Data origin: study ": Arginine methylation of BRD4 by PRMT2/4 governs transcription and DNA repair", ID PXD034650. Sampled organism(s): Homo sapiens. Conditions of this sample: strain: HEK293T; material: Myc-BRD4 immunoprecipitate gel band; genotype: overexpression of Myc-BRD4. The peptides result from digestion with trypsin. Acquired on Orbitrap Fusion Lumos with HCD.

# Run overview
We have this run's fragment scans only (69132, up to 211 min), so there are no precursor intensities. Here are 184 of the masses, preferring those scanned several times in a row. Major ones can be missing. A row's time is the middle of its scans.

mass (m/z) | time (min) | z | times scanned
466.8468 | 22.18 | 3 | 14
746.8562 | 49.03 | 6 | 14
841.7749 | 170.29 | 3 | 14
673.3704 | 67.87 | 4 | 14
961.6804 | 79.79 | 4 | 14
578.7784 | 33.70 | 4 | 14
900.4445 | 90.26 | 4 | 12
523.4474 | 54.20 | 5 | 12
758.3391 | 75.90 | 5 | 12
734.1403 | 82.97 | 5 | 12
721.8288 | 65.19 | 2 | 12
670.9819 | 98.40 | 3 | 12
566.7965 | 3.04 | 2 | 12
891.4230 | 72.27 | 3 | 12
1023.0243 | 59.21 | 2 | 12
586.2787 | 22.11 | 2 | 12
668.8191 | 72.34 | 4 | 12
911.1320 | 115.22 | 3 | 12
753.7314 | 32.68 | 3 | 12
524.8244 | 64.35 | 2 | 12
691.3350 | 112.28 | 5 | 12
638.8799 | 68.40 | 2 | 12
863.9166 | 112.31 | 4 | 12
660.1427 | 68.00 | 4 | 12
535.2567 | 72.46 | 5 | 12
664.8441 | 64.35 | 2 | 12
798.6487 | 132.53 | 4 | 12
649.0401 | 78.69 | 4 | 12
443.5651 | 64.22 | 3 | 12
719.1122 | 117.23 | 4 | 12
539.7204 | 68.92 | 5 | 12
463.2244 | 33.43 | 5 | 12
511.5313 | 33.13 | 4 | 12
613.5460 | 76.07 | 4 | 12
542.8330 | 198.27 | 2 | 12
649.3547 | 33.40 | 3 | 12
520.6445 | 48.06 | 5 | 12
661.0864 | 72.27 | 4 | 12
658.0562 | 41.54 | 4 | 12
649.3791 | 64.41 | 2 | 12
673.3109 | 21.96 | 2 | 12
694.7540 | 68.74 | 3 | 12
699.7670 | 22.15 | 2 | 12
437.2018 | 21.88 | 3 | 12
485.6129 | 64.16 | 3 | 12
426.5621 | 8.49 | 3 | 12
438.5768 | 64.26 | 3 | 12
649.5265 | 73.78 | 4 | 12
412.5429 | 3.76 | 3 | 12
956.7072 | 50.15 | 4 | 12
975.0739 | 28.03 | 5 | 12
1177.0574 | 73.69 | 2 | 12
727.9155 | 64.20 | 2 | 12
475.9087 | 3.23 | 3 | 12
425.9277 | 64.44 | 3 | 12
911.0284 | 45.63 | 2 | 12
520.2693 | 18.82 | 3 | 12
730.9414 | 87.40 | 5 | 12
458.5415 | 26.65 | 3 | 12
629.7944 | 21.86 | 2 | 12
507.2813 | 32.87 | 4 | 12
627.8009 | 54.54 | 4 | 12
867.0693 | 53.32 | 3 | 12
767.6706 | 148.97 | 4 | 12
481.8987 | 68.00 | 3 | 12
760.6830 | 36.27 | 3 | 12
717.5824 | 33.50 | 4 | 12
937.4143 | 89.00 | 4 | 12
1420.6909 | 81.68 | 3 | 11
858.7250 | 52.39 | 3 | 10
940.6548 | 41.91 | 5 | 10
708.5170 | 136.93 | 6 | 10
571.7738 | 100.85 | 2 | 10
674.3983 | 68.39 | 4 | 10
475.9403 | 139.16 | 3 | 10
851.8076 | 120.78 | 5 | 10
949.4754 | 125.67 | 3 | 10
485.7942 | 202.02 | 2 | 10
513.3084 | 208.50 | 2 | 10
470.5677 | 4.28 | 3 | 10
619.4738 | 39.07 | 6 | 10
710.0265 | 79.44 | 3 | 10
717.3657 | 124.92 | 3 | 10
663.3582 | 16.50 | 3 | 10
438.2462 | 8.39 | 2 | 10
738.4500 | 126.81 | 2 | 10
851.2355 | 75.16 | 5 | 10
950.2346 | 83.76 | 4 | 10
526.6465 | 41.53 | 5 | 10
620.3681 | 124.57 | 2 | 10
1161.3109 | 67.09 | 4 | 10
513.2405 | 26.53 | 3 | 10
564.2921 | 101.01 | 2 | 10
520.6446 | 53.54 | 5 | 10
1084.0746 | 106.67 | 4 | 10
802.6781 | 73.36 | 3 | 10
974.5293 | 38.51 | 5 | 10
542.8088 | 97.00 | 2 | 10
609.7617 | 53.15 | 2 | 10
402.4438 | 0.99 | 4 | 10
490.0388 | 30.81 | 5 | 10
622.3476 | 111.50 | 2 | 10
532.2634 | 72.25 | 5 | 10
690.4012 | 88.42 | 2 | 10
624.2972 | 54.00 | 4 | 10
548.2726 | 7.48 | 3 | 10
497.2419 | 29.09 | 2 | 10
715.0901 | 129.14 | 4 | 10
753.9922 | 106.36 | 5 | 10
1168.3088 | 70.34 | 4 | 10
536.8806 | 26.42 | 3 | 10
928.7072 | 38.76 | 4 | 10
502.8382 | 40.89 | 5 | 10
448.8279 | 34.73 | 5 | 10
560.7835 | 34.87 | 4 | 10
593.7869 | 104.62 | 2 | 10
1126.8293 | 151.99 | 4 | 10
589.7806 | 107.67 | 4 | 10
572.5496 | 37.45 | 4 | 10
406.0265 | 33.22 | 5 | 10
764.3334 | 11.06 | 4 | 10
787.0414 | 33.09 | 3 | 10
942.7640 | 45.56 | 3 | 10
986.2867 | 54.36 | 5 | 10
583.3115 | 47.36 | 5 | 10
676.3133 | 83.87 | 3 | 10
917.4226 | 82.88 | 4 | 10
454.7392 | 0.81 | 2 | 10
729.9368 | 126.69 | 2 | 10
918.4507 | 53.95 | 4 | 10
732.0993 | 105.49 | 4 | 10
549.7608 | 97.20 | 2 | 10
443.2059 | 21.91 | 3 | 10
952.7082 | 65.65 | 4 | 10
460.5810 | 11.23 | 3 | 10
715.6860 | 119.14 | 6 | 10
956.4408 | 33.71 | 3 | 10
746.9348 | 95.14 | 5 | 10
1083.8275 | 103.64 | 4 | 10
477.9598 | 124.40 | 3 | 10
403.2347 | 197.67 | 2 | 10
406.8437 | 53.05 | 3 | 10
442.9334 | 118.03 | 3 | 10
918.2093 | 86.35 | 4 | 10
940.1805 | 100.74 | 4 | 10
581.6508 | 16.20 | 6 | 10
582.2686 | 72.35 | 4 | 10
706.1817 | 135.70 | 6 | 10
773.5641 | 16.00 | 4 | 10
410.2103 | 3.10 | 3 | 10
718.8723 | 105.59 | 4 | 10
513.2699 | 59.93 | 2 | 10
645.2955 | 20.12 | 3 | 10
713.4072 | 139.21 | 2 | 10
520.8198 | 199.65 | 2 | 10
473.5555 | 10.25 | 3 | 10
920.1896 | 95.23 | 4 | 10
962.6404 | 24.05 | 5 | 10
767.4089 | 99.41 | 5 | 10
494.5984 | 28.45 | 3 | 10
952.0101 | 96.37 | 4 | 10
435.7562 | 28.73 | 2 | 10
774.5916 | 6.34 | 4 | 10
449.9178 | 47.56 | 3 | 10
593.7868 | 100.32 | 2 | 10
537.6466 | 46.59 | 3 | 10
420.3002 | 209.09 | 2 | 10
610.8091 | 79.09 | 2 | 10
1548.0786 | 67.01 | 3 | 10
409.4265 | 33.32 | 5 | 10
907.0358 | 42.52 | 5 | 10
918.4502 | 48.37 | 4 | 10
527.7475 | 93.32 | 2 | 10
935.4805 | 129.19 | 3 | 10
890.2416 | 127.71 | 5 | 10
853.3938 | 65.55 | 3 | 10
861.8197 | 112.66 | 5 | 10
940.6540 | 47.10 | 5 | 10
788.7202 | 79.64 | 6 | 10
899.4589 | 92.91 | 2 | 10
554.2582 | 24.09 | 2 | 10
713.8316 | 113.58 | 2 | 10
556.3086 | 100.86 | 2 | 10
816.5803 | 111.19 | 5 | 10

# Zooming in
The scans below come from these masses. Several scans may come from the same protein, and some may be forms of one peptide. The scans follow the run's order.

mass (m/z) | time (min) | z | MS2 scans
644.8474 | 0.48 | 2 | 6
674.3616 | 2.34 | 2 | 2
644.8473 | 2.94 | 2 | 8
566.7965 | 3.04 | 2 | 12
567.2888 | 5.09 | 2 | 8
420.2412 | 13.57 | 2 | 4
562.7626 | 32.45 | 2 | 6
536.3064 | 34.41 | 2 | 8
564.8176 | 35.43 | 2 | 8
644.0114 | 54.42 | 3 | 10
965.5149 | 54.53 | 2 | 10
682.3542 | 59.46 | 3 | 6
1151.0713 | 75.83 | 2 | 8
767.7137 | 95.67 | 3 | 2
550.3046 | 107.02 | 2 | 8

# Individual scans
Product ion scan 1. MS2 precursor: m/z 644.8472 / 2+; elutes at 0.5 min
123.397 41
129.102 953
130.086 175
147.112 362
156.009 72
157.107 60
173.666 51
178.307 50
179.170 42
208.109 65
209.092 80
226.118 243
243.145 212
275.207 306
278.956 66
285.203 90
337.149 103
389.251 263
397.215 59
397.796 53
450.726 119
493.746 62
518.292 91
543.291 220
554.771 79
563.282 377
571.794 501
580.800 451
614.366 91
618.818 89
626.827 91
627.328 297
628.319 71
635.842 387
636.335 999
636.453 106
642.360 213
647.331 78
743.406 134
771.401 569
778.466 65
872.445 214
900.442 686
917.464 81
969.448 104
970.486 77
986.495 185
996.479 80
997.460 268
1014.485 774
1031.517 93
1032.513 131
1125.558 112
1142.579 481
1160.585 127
Sequence: RKEEVEENKK (confidence 99%)
Source protein: Bromodomain-containing protein 4 (BRD4, O60885)
Interpreted peaks:
636.335: precursor-NH3++
129.102: y1-H2O
1014.485: b8
900.442: b7
771.401: b6
571.794: b9++
1142.579: b9
635.842: precursor-H2O++
563.282: b9-NH3++
147.112: y1
275.207: y2
997.460: b8-NH3
389.251: y3
543.291: b4
872.445: a7
642.360: b5
243.145: int NK
986.495: a8
130.086: y1-NH3
743.406: a6
450.726: b7++
1125.558: b9-NH3
614.366: a5
518.292: y4
285.203: b2
996.479: b8-H2O
647.331: y5
493.746: y8-H2O++
397.215: b3-NH3

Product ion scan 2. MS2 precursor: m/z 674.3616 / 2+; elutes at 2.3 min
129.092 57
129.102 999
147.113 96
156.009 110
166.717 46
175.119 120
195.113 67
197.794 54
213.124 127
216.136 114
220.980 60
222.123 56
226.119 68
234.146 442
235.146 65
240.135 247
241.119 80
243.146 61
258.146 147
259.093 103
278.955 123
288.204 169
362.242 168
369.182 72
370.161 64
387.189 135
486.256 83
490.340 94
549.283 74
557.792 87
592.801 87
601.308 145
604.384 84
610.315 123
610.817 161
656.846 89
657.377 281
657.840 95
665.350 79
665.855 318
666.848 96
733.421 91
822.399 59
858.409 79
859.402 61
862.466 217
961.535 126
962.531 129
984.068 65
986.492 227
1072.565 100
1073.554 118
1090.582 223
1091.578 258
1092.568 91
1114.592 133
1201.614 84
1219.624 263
Sequence: KEEVEENKKSK (confidence 99%)
Source protein: Bromodomain-containing protein 4 (BRD4, O60885)
Interpreted peaks:
129.102: y1-H2O
234.146: y2
665.855: precursor-NH3++
1219.624: y10
1091.578: y9 iso1
240.135: b2-H2O
986.492: b8
1090.582: y9
862.466: y7
362.242: y3
610.817: y10++ iso1
258.146: b2
601.308: b10++
387.189: b3
1114.592: b9
962.531: y8 iso1
961.535: y8
610.315: y10++
1073.554: y9-NH3
216.136: y2-H2O
259.093: int EE
1072.565: y9-H2O
147.113: y1
490.340: y4
733.421: y6
557.792: b9++
592.801: b10-NH3++
604.384: y5
1201.614: b10
486.256: b4
241.119: b2-NH3
665.350: precursor-H2O++
549.283: b9-NH3++
369.182: b3-H2O
370.161: b3-NH3
243.146: int NK

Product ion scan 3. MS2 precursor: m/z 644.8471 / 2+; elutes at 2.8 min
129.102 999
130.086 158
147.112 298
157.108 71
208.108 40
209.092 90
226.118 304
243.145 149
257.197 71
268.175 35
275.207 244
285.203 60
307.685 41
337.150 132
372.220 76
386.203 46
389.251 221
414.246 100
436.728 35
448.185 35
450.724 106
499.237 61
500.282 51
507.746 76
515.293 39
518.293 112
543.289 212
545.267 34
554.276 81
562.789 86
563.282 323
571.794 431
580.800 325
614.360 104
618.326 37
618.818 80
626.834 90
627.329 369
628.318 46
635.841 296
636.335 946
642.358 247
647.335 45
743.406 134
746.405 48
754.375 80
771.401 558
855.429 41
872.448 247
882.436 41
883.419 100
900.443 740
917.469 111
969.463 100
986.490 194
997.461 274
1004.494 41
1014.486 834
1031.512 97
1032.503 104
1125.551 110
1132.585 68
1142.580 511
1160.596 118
The same precursor as scan 1, but 2 min later. Recurring here: scan 1's b8, b9, b9++, y1, y2, y3, y4 and y5.
Sequence: RKEEVEENKK (confidence 99%)
Source protein: Bromodomain-containing protein 4 (BRD4, O60885)
Interpreted peaks:
129.102: y1-H2O
636.335: precursor-NH3++
1014.486: b8
900.443: b7
771.401: b6
1142.580: b9
571.794: b9++
563.282: b9-NH3++
147.112: y1
635.841: precursor-H2O++
997.461: b8-NH3
642.358: b5
872.448: a7
275.207: y2
389.251: y3
543.289: b4
986.490: a8
130.086: y1-NH3
243.145: int NK
743.406: a6
518.293: y4
1125.551: b9-NH3
450.724: b7++
614.360: a5
414.246: b3
883.419: b7-NH3
562.789: b9-H2O++
754.375: b6-NH3
507.746: b8++
257.197: y2-H2O
1132.585: y9
499.237: b8-NH3++
285.203: b2
500.282: y4-H2O
746.405: y6
386.203: b6++
647.335: y5
1004.494: y8
882.436: b7-H2O
515.293: a4
268.175: b2-NH3

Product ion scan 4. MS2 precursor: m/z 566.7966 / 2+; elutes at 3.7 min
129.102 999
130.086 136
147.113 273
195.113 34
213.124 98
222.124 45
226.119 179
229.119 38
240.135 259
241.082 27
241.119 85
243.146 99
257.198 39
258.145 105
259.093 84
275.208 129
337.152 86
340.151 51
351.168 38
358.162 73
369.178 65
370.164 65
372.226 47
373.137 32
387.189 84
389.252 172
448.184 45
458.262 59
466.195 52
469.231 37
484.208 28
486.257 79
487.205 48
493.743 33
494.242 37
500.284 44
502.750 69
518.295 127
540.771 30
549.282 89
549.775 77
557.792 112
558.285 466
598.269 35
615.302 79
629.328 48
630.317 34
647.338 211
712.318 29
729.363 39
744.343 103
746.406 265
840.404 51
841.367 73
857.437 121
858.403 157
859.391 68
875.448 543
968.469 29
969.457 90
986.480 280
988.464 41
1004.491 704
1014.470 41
Relative to scan 3, this peptide measures about 156.10 Da lighter. The peaks in common include scan 3's y1, y2, y3, y4, y5, y6 and y8. Shifted by that mass: that scan's b3 to 258.145 (b2 here), b4 to 387.189 (b3 here), b5 to 486.257 (b4 here), b6 to 615.302 (b5 here), b7 to 744.343 (b6 here).
Sequence: KEEVEENKK (confidence 99%)
Source protein: Bromodomain-containing protein 4 (BRD4, O60885)
Interpreted peaks:
129.102: y1-H2O
1004.491: y8
875.448: y7
558.285: precursor-NH3++
986.480: b8
147.113: y1
746.406: y6
240.135: b2-H2O
647.338: y5
389.252: y3
130.086: y1-NH3
275.208: y2
518.295: y4
857.437: y7-H2O
557.792: precursor-H2O++
258.145: b2
744.343: b6
243.146: int NK
969.457: b8-NH3
241.119: b2-NH3
387.189: b3
259.093: int EE
615.302: b5
486.257: b4
841.367: b7-NH3
358.162: int EEV
502.750: y8++
369.178: b3-H2O
370.164: b3-NH3
458.262: a4
340.151: int EEV-H2O
629.328: y5-H2O
487.205: int EEVE
372.226: y3-NH3
500.284: y4-H2O
257.198: y2-H2O
229.119: int EV
469.231: b4-NH3
494.242: b8++ iso1
598.269: b5-NH3
630.317: y5-NH3
493.743: b8++
373.137: int EEN
968.469: b8-H2O
241.082: int EE-H2O

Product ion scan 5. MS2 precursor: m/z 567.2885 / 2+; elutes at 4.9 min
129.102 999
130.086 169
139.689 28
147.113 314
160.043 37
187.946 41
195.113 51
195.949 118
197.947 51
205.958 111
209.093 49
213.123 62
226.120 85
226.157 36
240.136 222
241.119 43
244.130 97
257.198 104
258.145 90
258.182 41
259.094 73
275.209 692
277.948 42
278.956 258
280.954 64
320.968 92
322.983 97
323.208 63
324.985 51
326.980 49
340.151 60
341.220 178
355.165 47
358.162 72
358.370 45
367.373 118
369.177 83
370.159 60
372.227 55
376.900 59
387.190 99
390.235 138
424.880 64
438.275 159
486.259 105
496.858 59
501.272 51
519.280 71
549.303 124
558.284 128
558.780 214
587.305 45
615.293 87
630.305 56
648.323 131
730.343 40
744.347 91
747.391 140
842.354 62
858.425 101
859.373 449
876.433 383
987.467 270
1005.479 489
Against scan 4, this peptide measures about 0.98 Da heavier. The peaks in common include scan 4's b2, b3, b4, b6, y1 and y2. Shifted by that mass: that scan's b8 to 987.467, y3 to 390.235, y4 to 519.280, y5 to 648.323, y6 to 747.391.
Sequence: KEEVEEN(+0.98)KK (confidence 99%)
Source protein: Bromodomain-containing protein 4 (BRD4, O60885)
Interpreted peaks:
129.102: y1-H2O
275.209: y2
1005.479: y8
859.373: b7
876.433: y7
147.113: y1
987.467: b8
240.136: b2-H2O
558.780: precursor-NH3++
130.086: y1-NH3
747.391: y6
390.235: y3
648.323: y5
558.284: precursor-H2O++
486.259: b4
257.198: y2-H2O
858.425: y7-H2O
387.190: b3
244.130: int N(+0.98)K
744.347: b6
258.145: b2
369.177: b3-H2O
259.094: int EE
358.162: int EEV
519.280: y4
842.354: b7-NH3
370.159: b3-NH3
340.151: int EEV-H2O
630.305: y5-H2O
372.227: y3-H2O
501.272: y4-H2O
241.119: b2-NH3
258.182: y2-NH3

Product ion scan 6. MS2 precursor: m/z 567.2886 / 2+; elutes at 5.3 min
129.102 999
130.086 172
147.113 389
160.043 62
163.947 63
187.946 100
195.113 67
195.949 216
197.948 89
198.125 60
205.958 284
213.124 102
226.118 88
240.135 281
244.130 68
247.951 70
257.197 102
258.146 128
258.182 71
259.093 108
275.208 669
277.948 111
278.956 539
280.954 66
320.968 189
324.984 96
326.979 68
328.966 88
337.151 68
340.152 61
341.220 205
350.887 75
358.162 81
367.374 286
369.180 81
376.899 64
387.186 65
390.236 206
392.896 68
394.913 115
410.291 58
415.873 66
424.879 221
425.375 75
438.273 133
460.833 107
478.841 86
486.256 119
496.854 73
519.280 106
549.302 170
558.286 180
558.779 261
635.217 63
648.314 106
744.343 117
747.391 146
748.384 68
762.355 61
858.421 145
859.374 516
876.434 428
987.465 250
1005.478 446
The same precursor as scan 5 and at about the same time. Recurring here: scan 5's b8, y1, y2, y3, y4, y6, y7 and y8.
Sequence: KEEVEEN(+0.98)KK (confidence 99%)
Source protein: Bromodomain-containing protein 4 (BRD4, O60885)
Interpreted peaks:
129.102: y1-H2O
275.208: y2
859.374: b7
1005.478: y8
876.434: y7
147.113: y1
240.135: b2-H2O
558.779: precursor-NH3++
987.465: b8
390.236: y3
558.286: precursor-H2O++
130.086: y1-NH3
747.391: y6
858.421: y7-H2O
258.146: b2
486.256: b4
744.343: b6
259.093: int EE
519.280: y4
257.197: y2-H2O
358.162: int EEV
369.180: b3-H2O
258.182: y2-NH3
244.130: int N(+0.98)K
387.186: b3
340.152: int EEV-H2O

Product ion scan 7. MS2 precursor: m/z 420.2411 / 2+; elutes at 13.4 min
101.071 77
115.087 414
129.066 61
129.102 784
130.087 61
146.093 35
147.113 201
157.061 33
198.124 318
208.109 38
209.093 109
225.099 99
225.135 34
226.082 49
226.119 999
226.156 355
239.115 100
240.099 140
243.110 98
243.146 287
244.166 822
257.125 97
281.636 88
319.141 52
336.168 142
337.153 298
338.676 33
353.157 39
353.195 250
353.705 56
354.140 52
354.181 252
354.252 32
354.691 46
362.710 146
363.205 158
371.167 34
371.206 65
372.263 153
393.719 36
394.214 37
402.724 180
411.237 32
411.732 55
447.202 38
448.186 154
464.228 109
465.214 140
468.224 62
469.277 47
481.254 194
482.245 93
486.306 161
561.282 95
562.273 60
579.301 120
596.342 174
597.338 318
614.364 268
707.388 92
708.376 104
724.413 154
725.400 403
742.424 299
Sequence: PQQNKPK (confidence 99%)
Source protein: Bromodomain-containing protein 4 (BRD4, O60885)
Interpreted peaks:
226.119: b2
244.166: y2
129.102: y1-H2O
725.400: y6-NH3
226.156: y2-H2O
597.338: y5-NH3
198.124: a2
742.424: y6
337.153: b3-NH3
243.146: int NK
614.364: y5
354.181: b3
147.113: y1
486.306: y4
363.205: y6-NH3++
372.263: y3
336.168: b3-H2O
209.093: b2-NH3
243.110: int QN
257.125: int QQ
101.071: imm. Q
371.206: int QNK
468.224: b4
130.087: y1-NH3
411.732: precursor-NH3++
469.277: y4-NH3
208.109: b2-H2O
371.167: int QQN
338.676: b6-NH3++
354.252: y3-H2O
411.237: precursor-H2O++

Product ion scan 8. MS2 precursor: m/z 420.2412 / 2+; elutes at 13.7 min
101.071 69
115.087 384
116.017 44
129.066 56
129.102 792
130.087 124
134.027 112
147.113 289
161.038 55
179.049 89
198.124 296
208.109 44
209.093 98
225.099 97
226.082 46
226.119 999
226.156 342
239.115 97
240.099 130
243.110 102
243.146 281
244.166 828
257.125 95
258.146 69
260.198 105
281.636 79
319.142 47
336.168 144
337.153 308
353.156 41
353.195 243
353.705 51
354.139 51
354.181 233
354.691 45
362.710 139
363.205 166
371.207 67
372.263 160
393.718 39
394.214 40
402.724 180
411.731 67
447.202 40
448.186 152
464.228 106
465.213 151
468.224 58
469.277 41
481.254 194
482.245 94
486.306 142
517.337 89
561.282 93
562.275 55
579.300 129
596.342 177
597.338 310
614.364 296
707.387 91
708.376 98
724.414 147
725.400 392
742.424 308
Same precursor as scan 7 and at about the same time. Recurring here: scan 7's b3, b4, y1, y2, y3, y4, y5 and y6.
Sequence: PQQNKPK (confidence 99%)
Source protein: Bromodomain-containing protein 4 (BRD4, O60885)
Interpreted peaks:
226.119: b2
244.166: y2
129.102: y1-H2O
725.400: y6-NH3
226.156: y2-H2O
597.338: y5-NH3
337.153: b3-NH3
742.424: y6
198.124: a2
614.364: y5
147.113: y1
243.146: int NK
354.181: b3
363.205: y6-NH3++
372.263: y3
336.168: b3-H2O
486.306: y4
130.087: y1-NH3
243.110: int QN
209.093: b2-NH3
257.125: int QQ
101.071: imm. Q
411.731: precursor-NH3++
371.207: int QNK
468.224: b4
208.109: b2-H2O
469.277: y4-NH3

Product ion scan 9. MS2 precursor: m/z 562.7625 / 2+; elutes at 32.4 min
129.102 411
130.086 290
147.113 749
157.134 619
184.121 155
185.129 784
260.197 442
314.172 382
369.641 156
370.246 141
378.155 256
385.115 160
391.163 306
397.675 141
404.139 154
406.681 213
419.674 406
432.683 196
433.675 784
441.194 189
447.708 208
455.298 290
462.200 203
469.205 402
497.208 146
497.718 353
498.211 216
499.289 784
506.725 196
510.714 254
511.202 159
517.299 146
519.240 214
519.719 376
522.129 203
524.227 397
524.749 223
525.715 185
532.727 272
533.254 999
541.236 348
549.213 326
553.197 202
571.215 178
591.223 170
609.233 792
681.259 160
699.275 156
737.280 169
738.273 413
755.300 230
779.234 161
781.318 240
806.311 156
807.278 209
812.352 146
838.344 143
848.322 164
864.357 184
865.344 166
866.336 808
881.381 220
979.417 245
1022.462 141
Sequence: LAELQEQLK with an iron(III) ion in place of three protons (+52.911 Da) (unlocalised) (confidence 90%)
Source protein: Bromodomain-containing protein 4 (BRD4, O60885) (or a close relative)
Interpreted peaks:
185.129: b2
147.113: y1
157.134: a2
260.197: y2
129.102: y1-H2O
314.172: b3
130.086: y1-NH3
370.246: y3-H2O

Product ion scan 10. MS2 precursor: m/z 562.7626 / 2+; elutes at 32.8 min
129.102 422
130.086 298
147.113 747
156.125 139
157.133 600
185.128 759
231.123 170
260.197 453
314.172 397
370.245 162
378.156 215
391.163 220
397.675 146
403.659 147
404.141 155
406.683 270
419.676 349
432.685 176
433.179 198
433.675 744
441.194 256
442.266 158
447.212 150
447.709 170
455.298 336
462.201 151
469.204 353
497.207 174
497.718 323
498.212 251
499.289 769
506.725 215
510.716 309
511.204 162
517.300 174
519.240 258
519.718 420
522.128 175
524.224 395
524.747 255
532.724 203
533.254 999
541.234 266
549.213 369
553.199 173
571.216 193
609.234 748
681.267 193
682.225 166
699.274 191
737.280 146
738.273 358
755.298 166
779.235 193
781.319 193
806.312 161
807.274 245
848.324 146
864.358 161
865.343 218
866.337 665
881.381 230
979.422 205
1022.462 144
Same precursor as scan 9 and at about the same time. A modification may sit on another residue here, which would move the fragments between the two sites. Recurring here: that scan's b2, y1 and y2.
Sequence: LAELQEQLK, carrying an iron(III) ion in place of three protons (+52.911 Da) at an undetermined site (confidence 90%)
Source protein: Bromodomain-containing protein 4 (BRD4, O60885) (or a close relative)
Interpreted peaks:
499.289: y4-H2O
185.128: b2
147.113: y1
157.133: a2
260.197: y2
129.102: y1-H2O
314.172: y5-H2O++
130.086: y1-NH3
865.343: b7
497.207: y8-H2O++
517.300: y4
370.245: y3-H2O
737.280: b6

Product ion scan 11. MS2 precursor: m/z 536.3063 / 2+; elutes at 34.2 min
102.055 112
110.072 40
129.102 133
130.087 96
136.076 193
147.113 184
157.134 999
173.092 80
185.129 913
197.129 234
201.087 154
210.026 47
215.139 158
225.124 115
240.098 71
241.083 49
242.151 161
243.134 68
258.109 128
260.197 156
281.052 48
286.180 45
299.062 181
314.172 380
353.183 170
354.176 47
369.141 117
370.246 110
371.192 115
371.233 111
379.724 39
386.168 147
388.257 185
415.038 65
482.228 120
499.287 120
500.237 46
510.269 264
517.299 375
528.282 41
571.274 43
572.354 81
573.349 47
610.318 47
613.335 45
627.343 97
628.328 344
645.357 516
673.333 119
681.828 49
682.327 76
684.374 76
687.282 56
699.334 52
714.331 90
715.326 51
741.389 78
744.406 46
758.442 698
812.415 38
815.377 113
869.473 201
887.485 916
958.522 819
Against scan 9, this peptide measures about 52.91 Da lighter. Shared peaks include that scan's b2, b3, y1 and y2.
Sequence: LAELQEQLK (confidence 99%)
Source protein: Bromodomain-containing protein 4 (BRD4, O60885) (or a close relative)
Interpreted peaks:
157.134: a2
887.485: y7
185.129: b2
958.522: y8
758.442: y6
645.357: y5
314.172: b3
517.299: y4
628.328: y5-NH3
869.473: y7-H2O
388.257: y3
147.113: y1
353.183: int ELQ-H2O
242.151: int LQ
215.139: int EL-CO
260.197: y2
201.087: int AE
386.168: int QEQ
129.102: y1-H2O
258.109: int QE
499.287: y4-H2O
371.192: int ELQ
225.124: int EL-H2O
102.055: imm. E
371.233: y3-NH3
370.246: y3-H2O
627.343: y5-H2O
130.087: y1-NH3
173.092: int AE-CO
240.098: int QE-H2O
243.134: int EL
500.237: int ELQE
286.180: a3
379.724: y6++
812.415: b7

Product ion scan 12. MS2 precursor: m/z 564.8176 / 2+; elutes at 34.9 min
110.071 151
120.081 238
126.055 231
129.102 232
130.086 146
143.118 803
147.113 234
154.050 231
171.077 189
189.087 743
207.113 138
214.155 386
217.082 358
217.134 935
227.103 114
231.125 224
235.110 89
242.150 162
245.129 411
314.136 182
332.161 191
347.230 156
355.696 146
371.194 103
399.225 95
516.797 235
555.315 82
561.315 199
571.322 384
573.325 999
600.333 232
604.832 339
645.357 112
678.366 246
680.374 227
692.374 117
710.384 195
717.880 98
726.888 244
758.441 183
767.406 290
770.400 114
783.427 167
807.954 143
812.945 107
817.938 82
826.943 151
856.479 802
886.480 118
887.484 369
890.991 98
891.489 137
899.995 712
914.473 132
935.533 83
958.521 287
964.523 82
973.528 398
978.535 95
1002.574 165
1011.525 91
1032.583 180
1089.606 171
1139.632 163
Compared with scan 11, this peptide measures about 57.02 Da heavier. The peaks in common include scan 11's y1, y5, y6, y7 and y8. Moved by the same mass: scan 11's b2 to 242.150, b3 to 371.194.
Sequence: (+57.02)-LAELQEQLK (confidence 65%)
Source protein: Bromodomain-containing protein 4 (BRD4, O60885) (or a close relative), if the peptide is right
Interpreted peaks:
143.118: a1
214.155: a2
887.484: y7
958.521: y8
147.113: y1
129.102: y1-H2O
758.441: y6
242.150: b2
130.086: y1-NH3
645.357: y5
371.194: b3

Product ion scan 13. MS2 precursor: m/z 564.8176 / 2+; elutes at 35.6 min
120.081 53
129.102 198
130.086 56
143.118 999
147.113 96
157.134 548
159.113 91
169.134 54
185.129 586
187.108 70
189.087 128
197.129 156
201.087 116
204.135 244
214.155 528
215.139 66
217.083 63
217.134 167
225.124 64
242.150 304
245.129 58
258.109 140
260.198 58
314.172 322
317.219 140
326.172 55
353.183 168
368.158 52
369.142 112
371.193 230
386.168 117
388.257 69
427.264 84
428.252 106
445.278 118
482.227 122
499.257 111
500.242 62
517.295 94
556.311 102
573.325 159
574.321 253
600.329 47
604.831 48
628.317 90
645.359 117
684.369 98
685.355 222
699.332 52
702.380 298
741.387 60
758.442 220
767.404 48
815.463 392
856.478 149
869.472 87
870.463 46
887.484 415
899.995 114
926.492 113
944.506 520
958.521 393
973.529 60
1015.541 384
Compared with scan 11, this peptide measures about 57.02 Da heavier. Shared peaks include that scan's b2, b3, y1, y2 and y3. Shifted by that mass: scan 11's y4 to 574.321, y5 to 702.380, y6 to 815.463, y7 to 944.506, y8 to 1015.541.
Sequence: LAELQE(+57.02)QLK (confidence 70%)
Source protein: Bromodomain-containing protein 4 (BRD4, O60885) (or a close relative), if the peptide is right
Interpreted peaks:
185.129: b2
157.134: a2
944.506: y7
815.463: y6
1015.541: y8
314.172: b3
702.380: y5
574.321: y4
371.193: int ELQ
685.355: y5-NH3
129.102: y1-H2O
353.183: int ELQ-H2O
926.492: y7-H2O
556.311: y4-H2O
684.369: y5-H2O
147.113: y1
388.257: y3
741.387: b6
260.198: y2
130.086: y1-NH3

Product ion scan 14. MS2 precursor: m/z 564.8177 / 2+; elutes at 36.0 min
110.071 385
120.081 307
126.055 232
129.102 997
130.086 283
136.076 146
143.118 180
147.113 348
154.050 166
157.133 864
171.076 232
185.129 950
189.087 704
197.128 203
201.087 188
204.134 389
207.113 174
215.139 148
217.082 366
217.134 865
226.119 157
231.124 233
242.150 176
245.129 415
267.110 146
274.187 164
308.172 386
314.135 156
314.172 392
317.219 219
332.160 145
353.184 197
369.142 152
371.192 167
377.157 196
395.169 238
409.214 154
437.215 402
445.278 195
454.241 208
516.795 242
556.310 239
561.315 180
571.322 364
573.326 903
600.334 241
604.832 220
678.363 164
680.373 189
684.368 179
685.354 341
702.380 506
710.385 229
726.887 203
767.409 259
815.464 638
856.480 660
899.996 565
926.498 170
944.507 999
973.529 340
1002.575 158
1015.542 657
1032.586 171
Sequence: unidentified

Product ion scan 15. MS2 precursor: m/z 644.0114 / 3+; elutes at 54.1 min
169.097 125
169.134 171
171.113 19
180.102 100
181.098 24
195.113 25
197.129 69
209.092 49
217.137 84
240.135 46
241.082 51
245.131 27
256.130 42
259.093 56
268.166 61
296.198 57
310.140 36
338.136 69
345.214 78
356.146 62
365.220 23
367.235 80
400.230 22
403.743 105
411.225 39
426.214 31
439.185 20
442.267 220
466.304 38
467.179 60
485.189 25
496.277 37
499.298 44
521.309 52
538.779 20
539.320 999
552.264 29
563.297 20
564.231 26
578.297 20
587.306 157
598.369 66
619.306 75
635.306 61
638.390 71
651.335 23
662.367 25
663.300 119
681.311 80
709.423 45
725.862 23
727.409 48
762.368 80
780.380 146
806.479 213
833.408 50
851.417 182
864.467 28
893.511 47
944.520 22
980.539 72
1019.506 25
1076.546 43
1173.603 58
Sequence: EPEEPVVAVSSPAVPPPTK (confidence 99%)
Source protein: Bromodomain-containing protein 4 (BRD4, O60885)
Interpreted peaks:
539.320: y5
442.267: y4
806.479: y8
851.417: b8
169.134: int PV-CO
780.380: b7
169.097: int PA
663.300: b6-H2O
403.743: y8++
762.368: b7-H2O
681.311: b6
367.235: int PVVA
345.214: y3
980.539: y10
638.390: y6
197.129: int PV
338.136: b3-H2O
356.146: b3
268.166: int PAV
467.179: b4-H2O
296.198: int PVV
259.093: int EE
521.309: y5-H2O
241.082: int EE-H2O
833.408: b8-H2O
209.092: b2-H2O
893.511: y9
709.423: y7
256.130: int SPA
466.304: int PVVAV
564.231: b5-H2O
195.113: int PP
1019.506: b10-H2O
485.189: b4
365.220: int PAVP
651.335: int PEEPVV
171.113: int VA

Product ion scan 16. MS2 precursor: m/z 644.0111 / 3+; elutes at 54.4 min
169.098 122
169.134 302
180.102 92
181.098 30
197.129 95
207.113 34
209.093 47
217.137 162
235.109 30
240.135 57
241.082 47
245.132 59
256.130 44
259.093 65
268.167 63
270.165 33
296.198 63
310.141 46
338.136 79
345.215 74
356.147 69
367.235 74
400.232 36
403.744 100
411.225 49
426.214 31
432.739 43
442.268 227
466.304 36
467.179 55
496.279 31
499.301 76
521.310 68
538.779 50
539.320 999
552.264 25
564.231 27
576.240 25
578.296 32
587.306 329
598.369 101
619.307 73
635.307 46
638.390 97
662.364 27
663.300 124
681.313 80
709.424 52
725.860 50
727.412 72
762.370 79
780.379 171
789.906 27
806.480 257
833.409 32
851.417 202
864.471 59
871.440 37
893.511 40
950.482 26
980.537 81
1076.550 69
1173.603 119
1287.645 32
The same precursor as scan 15 and at about the same time. Recurring here: scan 15's y4, y5, y6, y7, y8, y8++, y9 and y10.
Sequence: EPEEPVVAVSSPAVPPPTK (confidence 99%)
Source protein: Bromodomain-containing protein 4 (BRD4, O60885)
Interpreted peaks:
539.320: y5
169.134: int PV-CO
806.480: y8
442.268: y4
851.417: b8
780.379: b7
663.300: b6-H2O
169.098: int PA
403.744: y8++
638.390: y6
197.129: int PV
980.537: y10
681.313: b6
338.136: b3-H2O
762.370: b7-H2O
367.235: int PVVA
345.215: y3
356.147: b3
521.310: y5-H2O
259.093: int EE
268.167: int PAV
296.198: int PVV
467.179: b4-H2O
709.424: y7
209.093: b2-H2O
241.082: int EE-H2O
256.130: int SPA
893.511: y9
466.304: int PVVAV
270.165: y5++
833.409: b8-H2O
564.231: b5-H2O
950.482: b9

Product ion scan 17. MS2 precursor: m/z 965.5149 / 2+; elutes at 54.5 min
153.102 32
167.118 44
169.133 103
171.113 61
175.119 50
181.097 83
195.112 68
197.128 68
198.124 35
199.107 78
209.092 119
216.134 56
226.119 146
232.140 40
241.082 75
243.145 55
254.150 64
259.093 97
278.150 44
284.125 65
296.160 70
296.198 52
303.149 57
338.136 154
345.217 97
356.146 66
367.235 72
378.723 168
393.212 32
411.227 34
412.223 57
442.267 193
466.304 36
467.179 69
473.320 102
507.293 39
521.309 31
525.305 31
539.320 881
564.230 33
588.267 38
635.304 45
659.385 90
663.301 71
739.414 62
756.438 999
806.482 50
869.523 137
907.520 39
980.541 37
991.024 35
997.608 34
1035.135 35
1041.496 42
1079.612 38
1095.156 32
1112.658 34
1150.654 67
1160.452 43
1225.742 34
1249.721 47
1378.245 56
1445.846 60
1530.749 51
Same neutral mass as scan 15, in a different charge state and at about the same time. The peaks in common include scan 15's b3, y3, y4, y5, y8 and y10.
Sequence: EPEEPVVAVSSPAVPPPTK (confidence 99%)
Source protein: Bromodomain-containing protein 4 (BRD4, O60885)
Interpreted peaks:
539.320: y5
442.267: y4
338.136: b3-H2O
209.092: b2-H2O
345.217: y3
199.107: a2
367.235: int PVVA
663.301: b6-H2O
296.160: int PPT
467.179: b4-H2O
1150.654: y12
356.146: b3
1445.846: y15
296.198: int PVV
806.482: y8
1249.721: y13
278.150: int PPT-H2O
1079.612: y11
980.541: y10
466.304: int PVVAV
564.230: b5-H2O
393.212: int PPPT
521.309: y5-H2O

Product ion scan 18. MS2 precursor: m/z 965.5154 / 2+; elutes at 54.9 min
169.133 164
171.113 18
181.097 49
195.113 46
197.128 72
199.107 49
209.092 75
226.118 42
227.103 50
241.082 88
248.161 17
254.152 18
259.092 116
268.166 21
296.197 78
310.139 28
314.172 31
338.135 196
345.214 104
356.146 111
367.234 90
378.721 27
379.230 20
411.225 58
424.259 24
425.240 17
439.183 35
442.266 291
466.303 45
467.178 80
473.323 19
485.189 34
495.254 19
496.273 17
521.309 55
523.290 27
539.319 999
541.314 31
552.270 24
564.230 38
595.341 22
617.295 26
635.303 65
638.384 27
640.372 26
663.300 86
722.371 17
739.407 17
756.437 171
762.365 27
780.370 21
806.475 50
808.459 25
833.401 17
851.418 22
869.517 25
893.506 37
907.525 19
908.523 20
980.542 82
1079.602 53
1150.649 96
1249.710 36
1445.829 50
Same precursor as scan 17 and at about the same time. Recurring here: that scan's y4, y5, y8, y10, y11, y12, y13 and y15.
Sequence: EPEEPVVAVSSPAVPPPTK (confidence 99%)
Source protein: Bromodomain-containing protein 4 (BRD4, O60885)
Interpreted peaks:
539.319: y5
442.266: y4
338.135: b3-H2O
169.133: int PV-CO
259.092: int EE
356.146: b3
345.214: y3
1150.649: y12
367.234: int PVVA
241.082: int EE-H2O
663.300: b6-H2O
980.542: y10
467.178: b4-H2O
296.197: int PVV
209.092: b2-H2O
197.128: int PV
521.309: y5-H2O
1079.602: y11
1445.829: y15
227.103: b2
806.475: y8
199.107: a2
195.113: int PP
466.303: int PVVAV
564.230: b5-H2O
893.506: y9
1249.710: y13
485.189: b4
638.384: y6
762.365: b7-H2O
552.270: int PEEPV
424.259: y4-H2O
851.418: b8
780.370: b7
268.166: int PAV
171.113: int VA
248.161: y2
833.401: b8-H2O
425.240: y4-NH3

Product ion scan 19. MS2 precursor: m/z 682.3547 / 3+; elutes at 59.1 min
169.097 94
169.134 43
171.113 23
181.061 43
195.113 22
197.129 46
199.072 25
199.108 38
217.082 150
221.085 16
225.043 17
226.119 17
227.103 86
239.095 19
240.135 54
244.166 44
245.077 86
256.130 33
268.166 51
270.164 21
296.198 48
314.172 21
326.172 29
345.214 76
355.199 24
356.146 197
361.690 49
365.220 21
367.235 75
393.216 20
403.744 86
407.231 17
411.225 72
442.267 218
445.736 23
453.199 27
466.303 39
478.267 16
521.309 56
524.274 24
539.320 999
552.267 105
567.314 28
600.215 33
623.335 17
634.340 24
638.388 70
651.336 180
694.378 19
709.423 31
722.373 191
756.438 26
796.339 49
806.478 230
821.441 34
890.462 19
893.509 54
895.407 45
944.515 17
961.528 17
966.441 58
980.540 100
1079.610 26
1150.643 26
Relative to scan 18, the neutral mass is about 115.03 Da heavier. Recurring here: scan 18's y4, y5, y6, y8, y9, y10, y11 and y12. Shifted by that mass: that scan's b4 to 600.215 (b5 here), b7 to 895.407 (b8 here), b8 to 966.441 (b9 here).
Sequence: DEPEEPVVAVSSPAVPPPTK (confidence 99%)
Source protein: Bromodomain-containing protein 4 (BRD4, O60885)
Interpreted peaks:
539.320: y5
806.478: y8
442.267: y4
356.146: int EPE
651.336: int PEEPVV
217.082: a2
552.267: int PEEPV
980.540: y10
169.097: int PA
403.744: y8++
227.103: int EP
245.077: b2
345.214: y3
367.235: int PVVA
638.388: y6
966.441: b9
521.309: y5-H2O
893.509: y9
268.166: int PAV
796.339: b7
296.198: int PVV
197.129: int PV
895.407: b8
169.134: int PV-CO
466.303: int PVVAV
199.108: int PT
600.215: b5
256.130: int SPA
709.423: y7
326.172: int EPV
567.314: y12-NH3++
453.199: int PEEP
1079.610: y11
1150.643: y12
355.199: int SPAV
171.113: int VA
195.113: int PP
270.164: y5++
365.220: int PAVP
393.216: int PPPT

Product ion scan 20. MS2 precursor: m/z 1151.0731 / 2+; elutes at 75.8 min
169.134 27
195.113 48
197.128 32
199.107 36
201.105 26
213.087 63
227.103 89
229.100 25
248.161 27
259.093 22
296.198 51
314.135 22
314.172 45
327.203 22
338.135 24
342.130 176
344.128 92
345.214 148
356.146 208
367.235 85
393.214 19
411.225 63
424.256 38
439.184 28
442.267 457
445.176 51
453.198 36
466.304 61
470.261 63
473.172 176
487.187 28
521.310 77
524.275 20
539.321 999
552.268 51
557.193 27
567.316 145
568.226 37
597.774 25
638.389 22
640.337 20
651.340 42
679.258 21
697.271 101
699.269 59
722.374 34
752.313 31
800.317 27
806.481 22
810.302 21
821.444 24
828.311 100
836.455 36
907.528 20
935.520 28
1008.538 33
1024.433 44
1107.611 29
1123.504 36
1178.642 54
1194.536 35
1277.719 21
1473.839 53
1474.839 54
Sequence: MPDEPEEPVVAVSS(+27.99)PAVPPPTK (confidence 45%); else MPDEPEEPVVAVS(+27.99)SPAVPPPTK (confidence 40%)
Source protein: Bromodomain-containing protein 4 (BRD4, O60885)
Interpreted peaks, taking the likeliest candidate:
539.321: y5
442.267: y4
356.146: int EPE
342.130: int PDE
473.172: b4
345.214: y3
697.271: int PDEPEE
828.311: b7
344.128: b3
227.103: int EP
367.235: int PVVA
521.310: y5-H2O
213.087: int PD
466.304: int PVVAV
699.269: b6
1178.642: y12
1474.839: y15 iso1
1473.839: y15
552.268: int PEEPV
296.198: int PVV
445.176: a4
195.113: int PP
1024.433: b9
651.340: int PEEPVV
424.256: y4-H2O
568.226: int PDEPE
1123.504: b10
199.107: int PT
453.198: int PEEP
1194.536: b11
1008.538: y10
197.128: int PV
1107.611: y11
439.184: int PDEP
169.134: int PV-CO
248.161: y2
800.317: a7
201.105: a2
229.100: b2
338.135: int EPE-H2O
806.481: y8
638.389: y6
259.093: int EE
327.203: y3-H2O
810.302: b7-H2O
1277.719: y13
393.214: int PPPT

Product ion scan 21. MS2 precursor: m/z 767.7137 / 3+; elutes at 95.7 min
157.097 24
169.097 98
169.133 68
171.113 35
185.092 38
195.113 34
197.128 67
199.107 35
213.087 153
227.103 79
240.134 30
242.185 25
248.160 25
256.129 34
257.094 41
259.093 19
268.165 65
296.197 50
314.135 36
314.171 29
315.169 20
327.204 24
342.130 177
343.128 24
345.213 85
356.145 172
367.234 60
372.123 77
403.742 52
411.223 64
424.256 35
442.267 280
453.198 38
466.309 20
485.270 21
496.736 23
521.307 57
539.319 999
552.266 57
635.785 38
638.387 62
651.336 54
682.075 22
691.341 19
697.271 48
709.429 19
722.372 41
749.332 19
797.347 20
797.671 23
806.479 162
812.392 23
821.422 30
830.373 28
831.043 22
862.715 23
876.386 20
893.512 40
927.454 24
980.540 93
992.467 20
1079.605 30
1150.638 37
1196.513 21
Compared with scan 19, the neutral mass is about 256.08 Da heavier. The peaks in common include that scan's y6, y7, y8, y8++, y9, y10, y11 and y12.
Sequence: (+27.99)-MPDEPEEPVVAVSSPAVPPPTK (confidence 90%)
Source protein: Bromodomain-containing protein 4 (BRD4, O60885)
Interpreted peaks:
539.319: y5
442.267: y4
342.130: int PDE
356.145: int EPE
806.479: y8
213.087: int PD
169.097: int PA
980.540: y10
345.213: y3
227.103: int EP
372.123: b3
169.133: int PV-CO
197.128: int PV
268.165: int PAV
638.387: y6
367.234: int PVVA
521.307: y5-H2O
552.266: int PEEPV
651.336: int PEEPVV
403.742: y8++
296.197: int PVV
697.271: int PDEPEE
257.094: b2
893.512: y9
453.198: int PEEP
185.092: int SP
1150.638: y12
199.107: int PT
171.113: int VA
424.256: y4-H2O
256.129: int SPA
195.113: int PP
1079.605: y11
248.160: y2
327.204: y3-H2O
157.097: int SP-CO
709.429: y7
259.093: int EE

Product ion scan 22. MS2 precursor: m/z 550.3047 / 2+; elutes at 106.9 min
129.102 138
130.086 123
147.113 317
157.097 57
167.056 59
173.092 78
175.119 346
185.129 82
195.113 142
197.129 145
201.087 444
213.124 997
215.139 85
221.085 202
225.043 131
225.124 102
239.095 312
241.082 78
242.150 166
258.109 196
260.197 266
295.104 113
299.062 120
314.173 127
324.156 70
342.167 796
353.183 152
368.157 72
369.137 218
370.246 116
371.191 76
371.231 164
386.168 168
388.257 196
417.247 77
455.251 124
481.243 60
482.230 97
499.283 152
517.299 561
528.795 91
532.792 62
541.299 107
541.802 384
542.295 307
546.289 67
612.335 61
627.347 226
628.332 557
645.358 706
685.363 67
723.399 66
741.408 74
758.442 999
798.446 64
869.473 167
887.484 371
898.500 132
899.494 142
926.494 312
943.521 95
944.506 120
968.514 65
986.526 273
Compared with scan 11, this peptide measures about 28.00 Da heavier. The peaks in common include that scan's y1, y2, y3, y4, y5, y6 and y7. Moved by the same mass: that scan's b2 to 213.124, b3 to 342.167.
Sequence: (+27.99)-LAELQEQLK (confidence 75%)
Source protein: Bromodomain-containing protein 4 (BRD4, O60885) (or a close relative), if the peptide is right
Interpreted peaks:
758.442: y6
213.124: b2
342.167: b3
645.358: y5
517.299: y4
628.332: y5-NH3
201.087: int AE
887.484: y7
147.113: y1
260.197: y2
627.347: y5-H2O
388.257: y3
258.109: int QE
386.168: int QEQ
869.473: y7-H2O
242.150: int LQ
371.231: y3-NH3
353.183: int ELQ-H2O
499.283: y4-H2O
195.113: b2-H2O
129.102: y1-H2O
314.173: a3
455.251: b4
130.086: y1-NH3
370.246: y3-H2O
541.299: precursor-H2O++
185.129: a2
173.092: int AE-CO
371.191: int ELQ
368.157: int QEQ-H2O
324.156: b3-H2O

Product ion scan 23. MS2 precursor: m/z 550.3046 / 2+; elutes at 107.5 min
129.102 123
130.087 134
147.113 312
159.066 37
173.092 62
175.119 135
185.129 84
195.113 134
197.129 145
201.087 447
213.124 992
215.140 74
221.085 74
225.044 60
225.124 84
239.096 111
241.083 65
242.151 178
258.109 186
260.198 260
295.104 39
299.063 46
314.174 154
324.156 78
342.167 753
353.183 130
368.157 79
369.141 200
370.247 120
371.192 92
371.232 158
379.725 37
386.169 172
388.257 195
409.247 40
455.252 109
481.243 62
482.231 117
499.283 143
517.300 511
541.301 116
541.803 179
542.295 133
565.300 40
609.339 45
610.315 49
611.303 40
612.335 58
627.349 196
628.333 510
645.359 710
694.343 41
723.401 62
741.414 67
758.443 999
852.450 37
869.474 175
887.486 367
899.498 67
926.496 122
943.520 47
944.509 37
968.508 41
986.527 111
Sequence: (+27.99)-LAELQEQLK (confidence 45%)
Source protein: Bromodomain-containing protein 4 (BRD4, O60885) (or a close relative), if the peptide is right
Interpreted peaks:
758.443: y6
213.124: b2
342.167: b3
645.359: y5
517.300: y4
628.333: y5-NH3
201.087: int AE
887.486: y7
147.113: y1
260.198: y2
627.349: y5-H2O
388.257: y3
258.109: int QE
242.151: int LQ
869.474: y7-H2O
386.169: int QEQ
371.232: y3-NH3
314.174: a3
130.087: y1-NH3
195.113: b2-H2O
353.183: int ELQ-H2O
129.102: y1-H2O
370.247: y3-H2O
541.301: precursor-H2O++
455.252: b4
371.192: int ELQ
185.129: a2
368.157: int QEQ-H2O
324.156: b3-H2O
741.414: y6-NH3
173.092: int AE-CO
694.343: b6-H2O
565.300: b5-H2O
379.725: y6++

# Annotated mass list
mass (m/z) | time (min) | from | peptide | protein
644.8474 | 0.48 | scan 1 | RKEEVEENKK | BRD4
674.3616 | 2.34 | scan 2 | KEEVEENKKSK | BRD4
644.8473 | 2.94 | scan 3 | RKEEVEENKK | BRD4
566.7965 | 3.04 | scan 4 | KEEVEENKK | BRD4
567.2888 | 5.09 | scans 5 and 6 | KEEVEEN(+0.98)KK | BRD4
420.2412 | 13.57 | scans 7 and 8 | PQQNKPK | BRD4
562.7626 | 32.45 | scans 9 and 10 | LAELQEQLK with an iron(III) ion in place of three protons (+52.911 Da) (unlocalised) | BRD4 (or a close relative)
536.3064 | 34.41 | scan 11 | LAELQEQLK | BRD4 (or a close relative)
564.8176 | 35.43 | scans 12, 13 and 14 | LAELQE(+57.02)QLK (uncertain) | BRD4 (or a close relative), if the peptide is right
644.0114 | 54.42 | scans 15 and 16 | EPEEPVVAVSSPAVPPPTK | BRD4
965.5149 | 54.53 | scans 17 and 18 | EPEEPVVAVSSPAVPPPTK | BRD4
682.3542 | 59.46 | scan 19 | DEPEEPVVAVSSPAVPPPTK | BRD4
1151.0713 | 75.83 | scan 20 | MPDEPEEPVVAVSS(+27.99)PAVPPPTK (site uncertain) | BRD4
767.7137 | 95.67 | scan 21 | (+27.99)-MPDEPEEPVVAVSSPAVPPPTK | BRD4
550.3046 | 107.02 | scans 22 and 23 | (+27.99)-LAELQEQLK (uncertain) | BRD4 (or a close relative), if the peptide is right

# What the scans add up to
- Scans 1, 2, 3, 4, 5, 6, 7, 8, 9, 10, 11, 15, 16, 17, 18, 19, 20 and 21: 8 peptides of Bromodomain-containing protein 4 (BRD4, O60885). These scans cover residues 457-478, 511-519, 531-537 and 553-564 of its 1362 residues. 1 of the peptides could also come from a close relative. Scans 12, 13, 22 and 23 may belong here too.